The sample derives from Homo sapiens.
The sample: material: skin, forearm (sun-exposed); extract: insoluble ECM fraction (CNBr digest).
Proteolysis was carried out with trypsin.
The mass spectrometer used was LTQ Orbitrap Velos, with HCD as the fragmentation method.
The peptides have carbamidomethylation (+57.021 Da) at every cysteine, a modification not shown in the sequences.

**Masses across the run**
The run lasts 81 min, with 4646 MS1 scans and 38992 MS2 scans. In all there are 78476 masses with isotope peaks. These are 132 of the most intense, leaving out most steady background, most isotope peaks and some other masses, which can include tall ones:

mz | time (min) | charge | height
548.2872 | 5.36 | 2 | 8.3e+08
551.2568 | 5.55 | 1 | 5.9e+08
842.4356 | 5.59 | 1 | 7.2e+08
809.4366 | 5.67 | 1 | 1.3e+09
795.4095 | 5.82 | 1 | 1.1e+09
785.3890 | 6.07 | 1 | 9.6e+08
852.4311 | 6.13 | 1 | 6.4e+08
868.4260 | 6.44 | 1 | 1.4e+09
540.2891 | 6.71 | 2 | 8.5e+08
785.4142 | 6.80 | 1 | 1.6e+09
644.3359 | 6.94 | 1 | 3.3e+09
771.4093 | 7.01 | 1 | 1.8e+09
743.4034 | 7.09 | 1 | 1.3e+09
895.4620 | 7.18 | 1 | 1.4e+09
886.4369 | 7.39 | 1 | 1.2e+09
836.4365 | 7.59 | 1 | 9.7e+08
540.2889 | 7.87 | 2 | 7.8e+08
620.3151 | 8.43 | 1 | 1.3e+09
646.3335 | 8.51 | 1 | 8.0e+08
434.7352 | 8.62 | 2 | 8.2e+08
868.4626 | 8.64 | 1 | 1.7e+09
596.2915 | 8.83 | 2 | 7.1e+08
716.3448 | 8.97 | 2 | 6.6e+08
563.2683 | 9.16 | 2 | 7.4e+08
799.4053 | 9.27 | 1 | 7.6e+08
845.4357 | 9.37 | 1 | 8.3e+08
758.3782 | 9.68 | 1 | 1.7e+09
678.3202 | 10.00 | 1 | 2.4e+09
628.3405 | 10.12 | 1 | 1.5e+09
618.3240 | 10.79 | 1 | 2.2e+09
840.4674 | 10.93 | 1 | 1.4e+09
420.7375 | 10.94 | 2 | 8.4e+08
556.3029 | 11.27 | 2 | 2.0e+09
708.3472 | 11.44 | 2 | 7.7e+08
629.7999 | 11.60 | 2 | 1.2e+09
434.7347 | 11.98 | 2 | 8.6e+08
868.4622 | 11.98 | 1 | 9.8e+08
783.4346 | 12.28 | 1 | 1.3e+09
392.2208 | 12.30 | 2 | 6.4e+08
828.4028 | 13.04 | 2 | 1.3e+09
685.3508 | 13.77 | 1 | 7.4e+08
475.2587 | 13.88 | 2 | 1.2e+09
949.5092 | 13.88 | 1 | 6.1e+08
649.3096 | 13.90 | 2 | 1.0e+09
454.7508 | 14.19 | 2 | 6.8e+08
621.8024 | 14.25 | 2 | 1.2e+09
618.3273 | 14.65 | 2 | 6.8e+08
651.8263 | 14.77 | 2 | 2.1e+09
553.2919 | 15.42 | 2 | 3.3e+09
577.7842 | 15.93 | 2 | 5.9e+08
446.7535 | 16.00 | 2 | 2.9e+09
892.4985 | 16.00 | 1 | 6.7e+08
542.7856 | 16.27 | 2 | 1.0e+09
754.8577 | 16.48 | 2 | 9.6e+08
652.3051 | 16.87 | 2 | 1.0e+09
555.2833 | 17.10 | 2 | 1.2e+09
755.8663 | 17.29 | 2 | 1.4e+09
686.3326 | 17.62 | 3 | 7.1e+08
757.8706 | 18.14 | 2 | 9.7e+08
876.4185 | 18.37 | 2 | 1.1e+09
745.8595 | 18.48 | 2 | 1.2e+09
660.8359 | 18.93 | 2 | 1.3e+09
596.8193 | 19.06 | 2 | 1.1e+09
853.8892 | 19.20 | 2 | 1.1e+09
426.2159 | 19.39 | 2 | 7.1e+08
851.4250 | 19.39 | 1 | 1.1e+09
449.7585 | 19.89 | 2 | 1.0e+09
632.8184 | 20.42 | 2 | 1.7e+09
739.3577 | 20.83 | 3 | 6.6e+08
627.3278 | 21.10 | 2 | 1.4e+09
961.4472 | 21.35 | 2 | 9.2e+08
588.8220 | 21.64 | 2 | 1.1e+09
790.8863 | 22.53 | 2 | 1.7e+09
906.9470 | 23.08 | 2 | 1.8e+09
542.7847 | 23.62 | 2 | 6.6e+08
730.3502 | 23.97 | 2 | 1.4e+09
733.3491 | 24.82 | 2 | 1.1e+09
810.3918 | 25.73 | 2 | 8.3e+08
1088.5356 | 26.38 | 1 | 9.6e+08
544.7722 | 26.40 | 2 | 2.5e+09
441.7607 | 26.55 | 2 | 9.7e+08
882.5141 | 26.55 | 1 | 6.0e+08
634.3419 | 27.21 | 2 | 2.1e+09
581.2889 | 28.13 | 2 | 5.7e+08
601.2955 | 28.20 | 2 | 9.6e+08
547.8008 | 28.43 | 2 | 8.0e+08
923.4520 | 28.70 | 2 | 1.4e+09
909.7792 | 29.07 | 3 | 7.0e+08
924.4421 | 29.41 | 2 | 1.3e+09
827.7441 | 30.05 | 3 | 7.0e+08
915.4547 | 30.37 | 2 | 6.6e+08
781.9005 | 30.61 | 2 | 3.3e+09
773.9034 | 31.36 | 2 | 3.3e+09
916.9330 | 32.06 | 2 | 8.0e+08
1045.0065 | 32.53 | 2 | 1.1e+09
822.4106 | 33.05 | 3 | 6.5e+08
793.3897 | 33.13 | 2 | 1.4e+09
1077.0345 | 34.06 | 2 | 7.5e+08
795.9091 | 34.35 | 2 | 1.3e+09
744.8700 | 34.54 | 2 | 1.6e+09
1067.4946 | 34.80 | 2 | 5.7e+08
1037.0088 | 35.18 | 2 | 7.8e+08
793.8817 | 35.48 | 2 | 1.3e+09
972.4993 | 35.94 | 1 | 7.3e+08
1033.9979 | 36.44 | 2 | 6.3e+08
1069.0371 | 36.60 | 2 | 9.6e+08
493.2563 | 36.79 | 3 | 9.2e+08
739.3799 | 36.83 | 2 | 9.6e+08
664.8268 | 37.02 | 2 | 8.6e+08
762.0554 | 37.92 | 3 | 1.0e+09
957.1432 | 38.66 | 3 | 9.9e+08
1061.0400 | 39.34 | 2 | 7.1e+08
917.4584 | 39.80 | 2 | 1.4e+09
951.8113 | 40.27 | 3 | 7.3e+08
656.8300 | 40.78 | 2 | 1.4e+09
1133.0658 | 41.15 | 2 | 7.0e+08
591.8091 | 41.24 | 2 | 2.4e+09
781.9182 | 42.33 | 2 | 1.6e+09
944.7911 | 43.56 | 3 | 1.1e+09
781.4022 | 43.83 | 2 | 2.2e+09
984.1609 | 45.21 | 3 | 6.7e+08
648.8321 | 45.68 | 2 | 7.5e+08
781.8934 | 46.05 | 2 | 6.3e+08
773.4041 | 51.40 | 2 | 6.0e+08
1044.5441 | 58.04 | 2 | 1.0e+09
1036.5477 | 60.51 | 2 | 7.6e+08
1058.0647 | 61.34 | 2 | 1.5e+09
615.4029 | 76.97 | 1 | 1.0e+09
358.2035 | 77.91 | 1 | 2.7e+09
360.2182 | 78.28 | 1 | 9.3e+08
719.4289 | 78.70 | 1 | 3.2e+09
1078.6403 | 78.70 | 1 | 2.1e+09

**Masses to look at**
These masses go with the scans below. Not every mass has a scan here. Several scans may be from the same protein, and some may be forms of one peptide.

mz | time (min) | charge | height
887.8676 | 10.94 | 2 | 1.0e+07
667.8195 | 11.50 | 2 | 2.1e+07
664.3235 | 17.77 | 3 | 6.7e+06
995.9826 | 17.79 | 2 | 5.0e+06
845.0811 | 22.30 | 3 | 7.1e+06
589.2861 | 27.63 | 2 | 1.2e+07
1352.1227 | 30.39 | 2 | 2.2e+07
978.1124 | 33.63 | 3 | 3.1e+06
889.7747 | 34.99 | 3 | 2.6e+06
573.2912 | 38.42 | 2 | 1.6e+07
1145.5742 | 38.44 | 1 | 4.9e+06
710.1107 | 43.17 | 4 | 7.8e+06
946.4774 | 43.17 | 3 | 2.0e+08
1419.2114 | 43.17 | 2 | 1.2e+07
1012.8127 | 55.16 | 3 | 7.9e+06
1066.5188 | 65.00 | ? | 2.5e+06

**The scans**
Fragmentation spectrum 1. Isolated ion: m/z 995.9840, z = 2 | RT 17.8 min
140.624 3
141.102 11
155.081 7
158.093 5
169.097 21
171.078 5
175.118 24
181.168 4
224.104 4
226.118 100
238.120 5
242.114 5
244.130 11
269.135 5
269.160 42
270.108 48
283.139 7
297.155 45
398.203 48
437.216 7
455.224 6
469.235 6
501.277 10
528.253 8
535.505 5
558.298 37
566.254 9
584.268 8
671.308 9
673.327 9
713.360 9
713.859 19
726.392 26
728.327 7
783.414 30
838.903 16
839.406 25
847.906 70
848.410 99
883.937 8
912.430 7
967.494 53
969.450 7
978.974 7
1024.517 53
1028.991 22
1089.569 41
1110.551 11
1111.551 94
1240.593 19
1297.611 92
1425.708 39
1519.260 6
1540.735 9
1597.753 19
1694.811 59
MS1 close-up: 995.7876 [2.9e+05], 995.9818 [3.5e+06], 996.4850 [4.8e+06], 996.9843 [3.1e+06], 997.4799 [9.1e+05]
Peak labels: y1 175.12; y5 501.28; y6 558.30; y8 726.39; y9 783.41; y11 967.49; y12 1024.52; y13 1111.55; y14 1240.59; y15 1297.61; y16 1425.71; y16++ 713.36; y17 1540.74; y18 1597.75; y19 1694.81; y19++ 847.91; b2 169.10; b3 226.12; b4 297.16; b7 566.25; y1-NH3 158.09; y19-H2O++ 838.90; a2 141.10; a4 269.16; internal PG 155.08; internal SGP-H2O 224.10; internal SGP 242.11; internal DK 244.13; internal PGD 270.11; internal GAPG 283.14; internal PGDK 398.20; internal PGDKG 455.22; internal PGDKGE 584.27; y19-H2O++ M+1 839.41; y19++ M+1 848.41
First choice: PAGAPGDKGESGPSGPAGPTGAR [99%]

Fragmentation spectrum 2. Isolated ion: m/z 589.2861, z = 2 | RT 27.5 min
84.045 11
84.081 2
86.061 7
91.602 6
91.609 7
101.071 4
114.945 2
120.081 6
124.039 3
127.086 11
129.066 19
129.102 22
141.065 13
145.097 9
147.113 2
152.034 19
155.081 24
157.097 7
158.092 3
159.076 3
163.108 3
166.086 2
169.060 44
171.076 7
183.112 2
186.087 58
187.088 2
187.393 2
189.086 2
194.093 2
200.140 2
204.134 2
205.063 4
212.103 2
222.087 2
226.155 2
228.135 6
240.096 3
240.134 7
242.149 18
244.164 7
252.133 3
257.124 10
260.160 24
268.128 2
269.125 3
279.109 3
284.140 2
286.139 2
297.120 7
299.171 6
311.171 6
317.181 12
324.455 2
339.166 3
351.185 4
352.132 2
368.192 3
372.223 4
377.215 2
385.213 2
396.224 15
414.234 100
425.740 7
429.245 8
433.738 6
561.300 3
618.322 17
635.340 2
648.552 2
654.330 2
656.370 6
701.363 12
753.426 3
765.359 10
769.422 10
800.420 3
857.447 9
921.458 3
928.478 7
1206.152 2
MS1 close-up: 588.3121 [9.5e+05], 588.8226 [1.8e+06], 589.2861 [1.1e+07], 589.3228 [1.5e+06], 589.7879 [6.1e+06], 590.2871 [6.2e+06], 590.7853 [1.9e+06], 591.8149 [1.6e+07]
Peak labels: y1 147.11; y2 260.16; y3 317.18; y4 414.23; y5 561.30; y6 618.32; y7 765.36; y9 921.46; b2 186.09; b3 257.12; y1-H2O 129.10; y2-H2O 242.15; y3-H2O 299.17; y4-H2O 396.22; y7-CH4SO 701.36; y9-CH4SO 857.45; b2-NH3 169.06; b3-NH3 240.10; b4-NH3 297.12; a2 158.09; internal PG-CO 127.09; internal AG 129.07; internal PG 155.08; internal GV 157.10; internal GP[Oxidation] 171.08; internal M[Oxidation]G 205.06; internal AGV 228.14; internal PGP[Oxidation] 268.13; internal M[Oxidation]GF 352.13; imm(Q-NH3) 84.05; imm(K-NH3) 84.08; imm(Q) 101.07; imm(F) 120.08
First choice: GQAGVM[Oxidation]GFPGP[Oxidation]K [55%]; GQAGVM[Oxidation]GFP[Oxidation]GPK [15%]

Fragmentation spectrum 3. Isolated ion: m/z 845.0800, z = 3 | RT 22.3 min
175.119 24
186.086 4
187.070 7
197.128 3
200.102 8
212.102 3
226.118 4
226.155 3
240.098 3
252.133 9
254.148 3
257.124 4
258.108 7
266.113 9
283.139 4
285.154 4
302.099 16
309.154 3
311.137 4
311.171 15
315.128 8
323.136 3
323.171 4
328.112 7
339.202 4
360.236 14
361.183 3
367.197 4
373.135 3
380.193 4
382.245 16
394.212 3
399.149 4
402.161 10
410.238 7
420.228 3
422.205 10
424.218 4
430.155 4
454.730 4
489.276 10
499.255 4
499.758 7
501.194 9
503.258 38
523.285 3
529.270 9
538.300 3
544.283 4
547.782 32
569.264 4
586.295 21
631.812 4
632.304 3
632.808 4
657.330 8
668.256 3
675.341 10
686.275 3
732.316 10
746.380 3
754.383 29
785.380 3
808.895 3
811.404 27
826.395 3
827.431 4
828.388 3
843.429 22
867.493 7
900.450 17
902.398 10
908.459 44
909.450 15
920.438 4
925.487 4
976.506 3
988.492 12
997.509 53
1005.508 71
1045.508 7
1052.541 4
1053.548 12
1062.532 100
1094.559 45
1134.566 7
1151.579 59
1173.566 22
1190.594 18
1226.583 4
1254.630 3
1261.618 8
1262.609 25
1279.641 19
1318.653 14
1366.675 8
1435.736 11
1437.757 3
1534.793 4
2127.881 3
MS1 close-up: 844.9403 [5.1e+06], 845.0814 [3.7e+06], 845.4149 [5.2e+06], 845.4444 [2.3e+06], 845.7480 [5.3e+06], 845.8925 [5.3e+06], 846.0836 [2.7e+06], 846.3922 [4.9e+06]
Peak labels: y1 175.12; y3 360.24; y4 489.28; y6 675.34; y7 746.38; y8 843.43; y9 900.45; y10 997.51; y10++ 499.26; y11 1094.56; y11++ 547.78; y12 1151.58; y13 1279.64; y15 1435.74; y16 1534.79; y19++ 909.45; b5 402.16; y6-H2O 657.33; y8-NH3 826.40; y12-NH3 1134.57; y13-H2O 1261.62; y13-NH3 1262.61; y13-NH3++ 631.81; b7-H2O 569.26; internal GPA 226.12; internal AGE-H2O 240.10; internal GPP 252.13; internal AGE 258.11; internal QGP 283.14; internal GVQ 285.15; internal GPPG 309.15; internal PGPA 323.17; internal GEEG 373.14; internal QGPP 380.19
First choice: GDTGAKGEP[Oxidation]GP[Oxidation]VGVQGPPGPAGEEGKR [60%]

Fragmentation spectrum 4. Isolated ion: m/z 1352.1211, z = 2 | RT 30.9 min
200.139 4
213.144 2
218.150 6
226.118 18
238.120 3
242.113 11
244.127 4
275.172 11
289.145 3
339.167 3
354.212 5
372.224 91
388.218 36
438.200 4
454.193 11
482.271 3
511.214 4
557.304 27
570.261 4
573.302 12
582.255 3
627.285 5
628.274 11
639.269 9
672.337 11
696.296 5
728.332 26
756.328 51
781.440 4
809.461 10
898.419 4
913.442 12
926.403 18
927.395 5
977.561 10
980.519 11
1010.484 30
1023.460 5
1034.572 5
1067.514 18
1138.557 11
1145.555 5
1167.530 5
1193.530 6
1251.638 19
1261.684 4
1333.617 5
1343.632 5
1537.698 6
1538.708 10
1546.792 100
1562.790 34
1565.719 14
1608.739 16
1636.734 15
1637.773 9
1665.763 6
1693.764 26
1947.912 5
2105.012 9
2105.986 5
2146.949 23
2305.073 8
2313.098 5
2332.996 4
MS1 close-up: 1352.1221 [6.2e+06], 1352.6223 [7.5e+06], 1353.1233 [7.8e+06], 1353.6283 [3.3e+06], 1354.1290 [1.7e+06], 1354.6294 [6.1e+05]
Peak labels: y2 218.15; y3 275.17; y4 372.22; y6 557.30; y7 672.34; y10 913.44; y11 1010.48; y12 1067.51; y13 1138.56; y22 1947.91; y25++ 1145.56; b3 242.11; b6 570.26; b7 627.29; b8 756.33; b10 926.40; b11 1023.46; b13 1193.53; b17 1565.72; b18 1636.73; b19 1693.76; b24 2146.95; y2-H2O 200.14; y4-H2O 354.21; a8 728.33; a17 1537.70; a18 1608.74; a19 1665.76; p-NH3++ 1343.63; internal QP 226.12; internal P[Oxidation]GPA 339.17; internal P[Oxidation]GPP[Oxidation]G 438.20; internal PP[Oxidation]GAD 454.19; internal PP[Oxidation]GADG 511.21; internal P[Oxidation]GDRGE 628.27; a17 M+1 1538.71
First choice: GAP[Oxidation]GDRGEP[Oxidation]GPP[Oxidation]GPAGFAGPP[Oxidation]GADGQPGAK [70%]

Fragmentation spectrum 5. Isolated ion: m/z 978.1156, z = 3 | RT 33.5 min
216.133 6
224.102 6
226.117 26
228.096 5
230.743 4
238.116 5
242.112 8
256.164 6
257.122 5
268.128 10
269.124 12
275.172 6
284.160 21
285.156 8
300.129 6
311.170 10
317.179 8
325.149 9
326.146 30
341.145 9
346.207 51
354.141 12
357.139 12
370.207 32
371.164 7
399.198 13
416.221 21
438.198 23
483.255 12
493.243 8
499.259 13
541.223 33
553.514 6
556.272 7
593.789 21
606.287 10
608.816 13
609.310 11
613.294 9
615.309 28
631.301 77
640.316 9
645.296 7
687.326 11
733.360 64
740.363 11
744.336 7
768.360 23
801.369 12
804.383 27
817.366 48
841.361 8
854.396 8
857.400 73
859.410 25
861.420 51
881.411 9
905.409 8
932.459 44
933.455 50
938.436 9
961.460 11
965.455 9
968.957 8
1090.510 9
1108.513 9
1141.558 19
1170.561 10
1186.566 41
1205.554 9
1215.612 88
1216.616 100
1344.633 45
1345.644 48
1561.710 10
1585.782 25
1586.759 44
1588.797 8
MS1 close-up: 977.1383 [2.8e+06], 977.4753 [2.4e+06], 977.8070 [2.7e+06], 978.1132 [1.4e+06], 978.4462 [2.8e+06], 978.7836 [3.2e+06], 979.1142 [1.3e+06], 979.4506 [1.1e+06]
Peak labels: y3 275.17; y4 346.21; y7 631.30; y9 817.37; y13 1186.57; y13++ 593.79; b4 341.15; b5 438.20; b13 1108.51; b14 1205.55; y7-H2O 613.29
First choice: GEPGPP[Oxidation]GPAGFAGPP[Oxidation]GADGQP[Oxidation]GAKGEP[Oxidation]GDAGAK [25%]

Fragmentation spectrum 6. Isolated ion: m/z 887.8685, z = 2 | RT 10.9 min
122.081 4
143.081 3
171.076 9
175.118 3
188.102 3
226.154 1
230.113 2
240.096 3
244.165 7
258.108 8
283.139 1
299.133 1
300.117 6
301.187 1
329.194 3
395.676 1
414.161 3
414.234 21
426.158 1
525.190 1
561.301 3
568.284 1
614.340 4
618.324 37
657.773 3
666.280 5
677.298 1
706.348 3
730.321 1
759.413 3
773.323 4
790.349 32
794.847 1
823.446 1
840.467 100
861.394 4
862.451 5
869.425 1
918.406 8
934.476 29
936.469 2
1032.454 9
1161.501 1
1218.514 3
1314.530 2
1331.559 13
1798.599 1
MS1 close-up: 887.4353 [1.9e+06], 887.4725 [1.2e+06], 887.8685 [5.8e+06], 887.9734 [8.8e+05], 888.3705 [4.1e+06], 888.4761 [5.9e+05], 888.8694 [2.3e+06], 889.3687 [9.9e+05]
Peak labels: y1 175.12; y6 677.30; y7 790.35; y8 861.39; y9 918.41; y10 1032.45; y11 1161.50; y12 1218.51; y13 1331.56; y13++ 666.28; y16++ 794.85; b3 300.12; y7-NH3 773.32; y13-NH3 1314.53; y13-NH3++ 657.77; b5-H2O 426.16; internal P[Oxidation]GS-H2O 240.10; internal P[Oxidation]GS 258.11; internal P[Oxidation]GQ 299.13; internal P[Oxidation]GEN 414.16
First choice: GEP[Oxidation]GSP[Oxidation]GENGAP[Oxidation]GQM[Oxidation]GP[Oxidation]R [75%]

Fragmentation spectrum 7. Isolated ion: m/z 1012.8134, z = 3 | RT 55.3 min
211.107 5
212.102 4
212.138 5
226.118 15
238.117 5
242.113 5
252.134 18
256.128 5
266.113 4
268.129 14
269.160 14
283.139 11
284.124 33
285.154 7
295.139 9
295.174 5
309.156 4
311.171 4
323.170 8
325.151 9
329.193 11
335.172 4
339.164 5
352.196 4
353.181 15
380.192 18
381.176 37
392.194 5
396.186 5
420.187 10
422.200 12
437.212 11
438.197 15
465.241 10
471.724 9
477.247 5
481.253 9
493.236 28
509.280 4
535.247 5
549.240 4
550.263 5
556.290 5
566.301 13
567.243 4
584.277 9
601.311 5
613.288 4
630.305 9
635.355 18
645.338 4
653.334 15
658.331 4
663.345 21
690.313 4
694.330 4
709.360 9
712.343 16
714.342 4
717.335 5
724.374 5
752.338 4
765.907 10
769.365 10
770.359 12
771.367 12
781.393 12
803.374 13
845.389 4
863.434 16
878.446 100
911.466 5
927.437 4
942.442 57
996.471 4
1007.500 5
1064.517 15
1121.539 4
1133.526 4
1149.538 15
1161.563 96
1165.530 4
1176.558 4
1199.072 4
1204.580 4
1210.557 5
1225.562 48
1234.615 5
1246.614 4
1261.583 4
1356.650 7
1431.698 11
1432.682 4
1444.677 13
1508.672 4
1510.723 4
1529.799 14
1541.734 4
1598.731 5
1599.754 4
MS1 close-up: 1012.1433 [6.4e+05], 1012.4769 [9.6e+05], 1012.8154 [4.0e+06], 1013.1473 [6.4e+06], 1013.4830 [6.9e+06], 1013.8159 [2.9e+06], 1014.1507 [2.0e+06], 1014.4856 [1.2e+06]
Peak labels: y3 329.19; y6 630.31; y7 717.34; y9 845.39; y10 942.44; y10++ 471.72; y13 1225.56; y13++ 613.29; y16 1508.67; y17++ 803.37; b8 663.35; b14 1246.61; b16 1431.70; y5-CH4SO 509.28; y6-CH4SO 566.30; y7-CH4SO 653.33; y8-CH4SO 724.37; y8-H2O 770.36; y9-CH4SO 781.39; y10-CH4SO 878.45; y12-CH4SO 1064.52; y13-CH4SO 1161.56; y16-CH4SO 1444.68; y17-CH4SO 1541.73; y17-CH4SO++ 771.37; b4-H2O 323.17; b8-H2O 645.34; b15-H2O 1356.65; b17-H2O 1510.72; internal PGA 226.12; internal SGP 242.11; internal GPP 252.13; internal PGE-H2O 266.11; internal P[Oxidation]GP 268.13; internal GPQ 283.14; internal PGE 284.12; internal GPPG 309.16; internal PGPQ 380.19; internal PPGE 381.18; internal P[Oxidation]GPPG 422.20; internal PGPQG 437.21; internal PGEPG 438.20; internal PPGAPG 477.25; internal PPGEPG 535.25; internal PGEPGE 567.24
First choice: GLP[Oxidation]GPPGAPGPQGFQGPPGEPGEPGASGPM[Oxidation]GPR [25%]; GLP[Oxidation]GPPGAPGPQGFQGPPGEPGEPGASGP[Oxidation]MGPR [10%]

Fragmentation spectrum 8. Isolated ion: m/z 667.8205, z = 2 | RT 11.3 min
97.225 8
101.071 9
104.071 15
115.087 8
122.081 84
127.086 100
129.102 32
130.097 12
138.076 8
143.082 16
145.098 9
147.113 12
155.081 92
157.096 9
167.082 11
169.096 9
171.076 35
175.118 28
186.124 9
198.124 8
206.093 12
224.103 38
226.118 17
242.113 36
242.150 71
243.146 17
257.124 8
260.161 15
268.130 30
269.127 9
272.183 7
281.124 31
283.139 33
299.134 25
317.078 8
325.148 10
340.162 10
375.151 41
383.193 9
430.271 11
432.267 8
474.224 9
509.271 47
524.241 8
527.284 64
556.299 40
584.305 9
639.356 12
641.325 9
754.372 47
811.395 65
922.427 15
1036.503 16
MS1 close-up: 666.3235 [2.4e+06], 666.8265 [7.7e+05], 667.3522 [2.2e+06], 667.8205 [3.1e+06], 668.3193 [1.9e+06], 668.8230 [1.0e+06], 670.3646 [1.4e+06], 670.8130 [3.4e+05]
Peak labels: y1 147.11; y2 260.16; y5 527.28; y6 584.31; y7 641.33; y8 754.37; y9 811.40; y11 1036.50; b2 155.08; b3 242.11; b4 299.13; b6 524.24; y1-H2O 129.10; y2-H2O 242.15; y10-NH3 922.43; b3-H2O 224.10; b4-H2O 281.12; a2 127.09; internal GP[Oxidation]-CO 143.08; internal GP[Oxidation] 171.08; internal PQ-CO 198.12; internal PQ 226.12; internal GPP[Oxidation] 268.13; internal GPQ 283.14; internal P[Oxidation]GGP 325.15; internal GPQG 340.16; imm(Q) 101.07
First choice: GPSGPQGP[Oxidation]GGPP[Oxidation]GP[Oxidation]K [70%]

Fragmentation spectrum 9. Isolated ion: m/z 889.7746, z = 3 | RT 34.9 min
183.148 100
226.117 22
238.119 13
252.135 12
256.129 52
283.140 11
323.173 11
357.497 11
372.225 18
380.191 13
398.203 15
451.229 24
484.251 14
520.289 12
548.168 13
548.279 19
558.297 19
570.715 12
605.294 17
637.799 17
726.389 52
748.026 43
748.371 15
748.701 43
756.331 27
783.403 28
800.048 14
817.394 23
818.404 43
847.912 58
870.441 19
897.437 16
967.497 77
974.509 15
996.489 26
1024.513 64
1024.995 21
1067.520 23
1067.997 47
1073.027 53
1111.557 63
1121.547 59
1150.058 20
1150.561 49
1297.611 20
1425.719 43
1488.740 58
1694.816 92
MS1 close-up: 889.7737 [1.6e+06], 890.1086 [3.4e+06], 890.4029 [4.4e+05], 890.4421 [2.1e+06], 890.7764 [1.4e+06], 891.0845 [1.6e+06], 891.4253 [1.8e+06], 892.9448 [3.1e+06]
Compared with scan 1, the neutral mass is about 676.35 Da heavier. Recurring here: scan 1's y9, y11, y12, y13, y15, y16, y19 and y19++.
Peak labels: y6 558.30; y8 726.39; y9 783.40; y10 870.44; y11 967.50; y11++ 484.25; y12 1024.51; y13 1111.56; y15 1297.61; y16 1425.72; y19 1694.82; y19++ 847.91; y25++ 1073.03; y26++ 1121.55; y27++ 1150.06; b3 256.13; b3-H2O 238.12; internal GPA 226.12; internal GPP 252.14; internal GPAG 283.14; internal PGPA 323.17; internal PGPAG 380.19; internal PGDK 398.20; internal PGPAGA 451.23; y27++ M+1 1150.56
First choice: TGPIGPPGPAGAPGDKGESGPSGPAGPTGAR [90%]

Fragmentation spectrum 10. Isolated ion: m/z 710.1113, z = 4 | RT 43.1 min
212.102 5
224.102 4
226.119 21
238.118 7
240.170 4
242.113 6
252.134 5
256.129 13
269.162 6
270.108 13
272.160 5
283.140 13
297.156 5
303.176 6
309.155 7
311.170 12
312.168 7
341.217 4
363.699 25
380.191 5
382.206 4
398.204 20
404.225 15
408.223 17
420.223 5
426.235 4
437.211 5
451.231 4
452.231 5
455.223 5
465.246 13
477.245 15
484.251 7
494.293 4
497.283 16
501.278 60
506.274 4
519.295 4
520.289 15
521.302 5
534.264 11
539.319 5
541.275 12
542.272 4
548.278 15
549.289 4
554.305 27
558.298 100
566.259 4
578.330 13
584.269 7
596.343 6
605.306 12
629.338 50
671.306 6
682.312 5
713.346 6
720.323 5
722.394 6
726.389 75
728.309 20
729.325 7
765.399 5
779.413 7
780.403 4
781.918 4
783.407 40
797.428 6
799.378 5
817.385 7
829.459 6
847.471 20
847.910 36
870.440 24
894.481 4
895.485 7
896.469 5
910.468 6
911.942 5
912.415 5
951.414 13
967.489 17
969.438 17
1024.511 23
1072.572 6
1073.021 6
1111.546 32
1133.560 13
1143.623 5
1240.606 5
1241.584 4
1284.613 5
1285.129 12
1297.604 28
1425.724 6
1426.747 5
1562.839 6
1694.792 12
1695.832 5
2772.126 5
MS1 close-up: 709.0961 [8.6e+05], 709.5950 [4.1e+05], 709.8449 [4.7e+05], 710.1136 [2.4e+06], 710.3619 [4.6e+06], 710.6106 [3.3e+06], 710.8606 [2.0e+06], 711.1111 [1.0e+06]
Compared with scan 9, this peptide measures about 170.11 Da heavier. Recurring here: that scan's y11++, y12, y13, y15, y16, y19, y19++ and y25++. Shifted by that mass: that scan's b3 to 426.24 (b5 here).
Peak labels: y3 303.18; y4 404.23; y5 501.28; y6 558.30; y7 629.34; y8 726.39; y8++ 363.70; y9 783.41; y10 870.44; y11 967.49; y11++ 484.25; y12 1024.51; y13 1111.55; y14 1240.61; y15 1297.60; y16 1425.72; y16++ 713.35; y18++ 799.38; y19 1694.79; y19++ 847.91; y21++ 911.94; y25++ 1073.02; b3 272.16; b5 426.24; b6 539.32; b7 596.34; b10 847.47; b13 1072.57; b14 1143.62; y6-NH3 541.28; y9-H2O 765.40; b4-H2O 311.17; b5-H2O 408.22; b6-H2O 521.30; b7-H2O 578.33; b10-H2O 829.46; internal SGP-H2O 224.10; internal GPA 226.12; internal TGP-H2O 238.12; internal SGP 242.11; internal GPP 252.13; internal TGP 256.13; internal PGD 270.11; internal GPAG 283.14; internal PAGA 297.16; internal GPPG 309.16; internal PGPAG 380.19; internal PGDK 398.20; internal PPGPA 420.22; internal PGPAGA 451.23; internal PGDKG 455.22; internal PPGPAG 477.25; internal PIGPPG 519.30; internal PGDKGE 584.27
First choice: GLTGPIGPPGPAGAPGDKGESGPSGPAGPTGAR [99%]

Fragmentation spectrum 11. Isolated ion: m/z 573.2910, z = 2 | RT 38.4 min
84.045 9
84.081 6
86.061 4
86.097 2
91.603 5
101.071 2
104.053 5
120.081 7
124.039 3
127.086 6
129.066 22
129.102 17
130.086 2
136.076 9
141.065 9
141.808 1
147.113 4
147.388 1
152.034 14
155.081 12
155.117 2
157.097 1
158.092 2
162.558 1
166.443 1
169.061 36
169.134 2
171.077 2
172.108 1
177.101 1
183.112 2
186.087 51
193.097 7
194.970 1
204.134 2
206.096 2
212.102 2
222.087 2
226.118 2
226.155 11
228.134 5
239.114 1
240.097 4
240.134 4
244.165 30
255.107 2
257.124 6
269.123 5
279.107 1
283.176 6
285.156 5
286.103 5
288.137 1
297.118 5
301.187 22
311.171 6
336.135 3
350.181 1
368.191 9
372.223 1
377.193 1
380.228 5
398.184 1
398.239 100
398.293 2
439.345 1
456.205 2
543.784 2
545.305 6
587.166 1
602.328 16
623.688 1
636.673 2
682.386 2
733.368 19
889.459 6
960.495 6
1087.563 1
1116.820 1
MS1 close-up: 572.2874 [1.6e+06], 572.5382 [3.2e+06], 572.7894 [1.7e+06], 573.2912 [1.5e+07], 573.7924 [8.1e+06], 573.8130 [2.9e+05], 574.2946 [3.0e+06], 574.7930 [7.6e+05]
Peak labels: y1 147.11; y2 244.17; y3 301.19; y4 398.24; y5 545.31; y6 602.33; y7 733.37; y9 889.46; y10 960.50; b2 186.09; b3 257.12; y1-H2O 129.10; y1-NH3 130.09; y2-H2O 226.16; y3-H2O 283.18; y4-H2O 380.23; b2-NH3 169.06; b3-H2O 239.11; b3-NH3 240.10; b4-NH3 297.12; a2 158.09; internal PG-CO 127.09; internal AG 129.07; internal PG 155.08; internal GV 157.10; internal AGV 228.13; internal GVM 288.14; internal MGF 336.14; imm(Q-NH3) 84.05; imm(K-NH3) 84.08; imm(Q) 101.07; imm(M) 104.05; imm(F) 120.08
First choice: GQAGVMGFPGPK [99%]

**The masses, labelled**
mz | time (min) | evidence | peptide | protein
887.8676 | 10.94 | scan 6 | GEP[Oxidation]GSP[Oxidation]GENGAP[Oxidation]GQM[Oxidation]GP[Oxidation]R (uncertain) | COL1A1, if the peptide is right
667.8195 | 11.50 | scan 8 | GPSGPQGP[Oxidation]GGPP[Oxidation]GP[Oxidation]K (uncertain) | COL1A1, if the peptide is right
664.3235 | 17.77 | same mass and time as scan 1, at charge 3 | PAGAPGDKGESGPSGPAGPTGAR | COL1A1
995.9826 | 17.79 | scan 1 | PAGAPGDKGESGPSGPAGPTGAR | COL1A1
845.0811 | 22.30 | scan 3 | GDTGAKGEP[Oxidation]GP[Oxidation]VGVQGPPGPAGEEGKR (uncertain) | COL1A1, if the peptide is right
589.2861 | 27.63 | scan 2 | GQAGVM[Oxidation]GFPGP[Oxidation]K (uncertain) | COL1A1, if the peptide is right
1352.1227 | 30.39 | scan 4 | GAP[Oxidation]GDRGEP[Oxidation]GPP[Oxidation]GPAGFAGPP[Oxidation]GADGQPGAK (uncertain) | COL1A1, if the peptide is right
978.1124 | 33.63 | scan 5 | GEPGPP[Oxidation]GPAGFAGPP[Oxidation]GADGQP[Oxidation]GAKGEP[Oxidation]GDAGAK (only a guess) | COL1A1, if the peptide is right
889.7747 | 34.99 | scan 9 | TGPIGPPGPAGAPGDKGESGPSGPAGPTGAR | COL1A1
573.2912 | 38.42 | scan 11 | GQAGVMGFPGPK | COL1A1
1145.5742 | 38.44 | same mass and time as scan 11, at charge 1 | GQAGVMGFPGPK | COL1A1
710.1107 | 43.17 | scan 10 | GLTGPIGPPGPAGAPGDKGESGPSGPAGPTGAR | COL1A1
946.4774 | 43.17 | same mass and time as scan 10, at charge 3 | GLTGPIGPPGPAGAPGDKGESGPSGPAGPTGAR | COL1A1
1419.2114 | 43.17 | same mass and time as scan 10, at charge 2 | GLTGPIGPPGPAGAPGDKGESGPSGPAGPTGAR | COL1A1
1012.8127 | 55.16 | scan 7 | GLP[Oxidation]GPPGAPGPQGFQGPPGEPGEPGASGPM[Oxidation]GPR (only a guess) | COL1A1, if the peptide is right
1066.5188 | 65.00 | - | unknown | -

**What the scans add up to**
- Scans 1, 9, 10 and 11: 4 peptides of Collagen alpha-1(I) chain (COL1A1, P02452). These scans cover residues 575-586 and 764-796 of its 1464 residues. Scans 2, 3, 4, 5, 6, 7 and 8 may belong here too.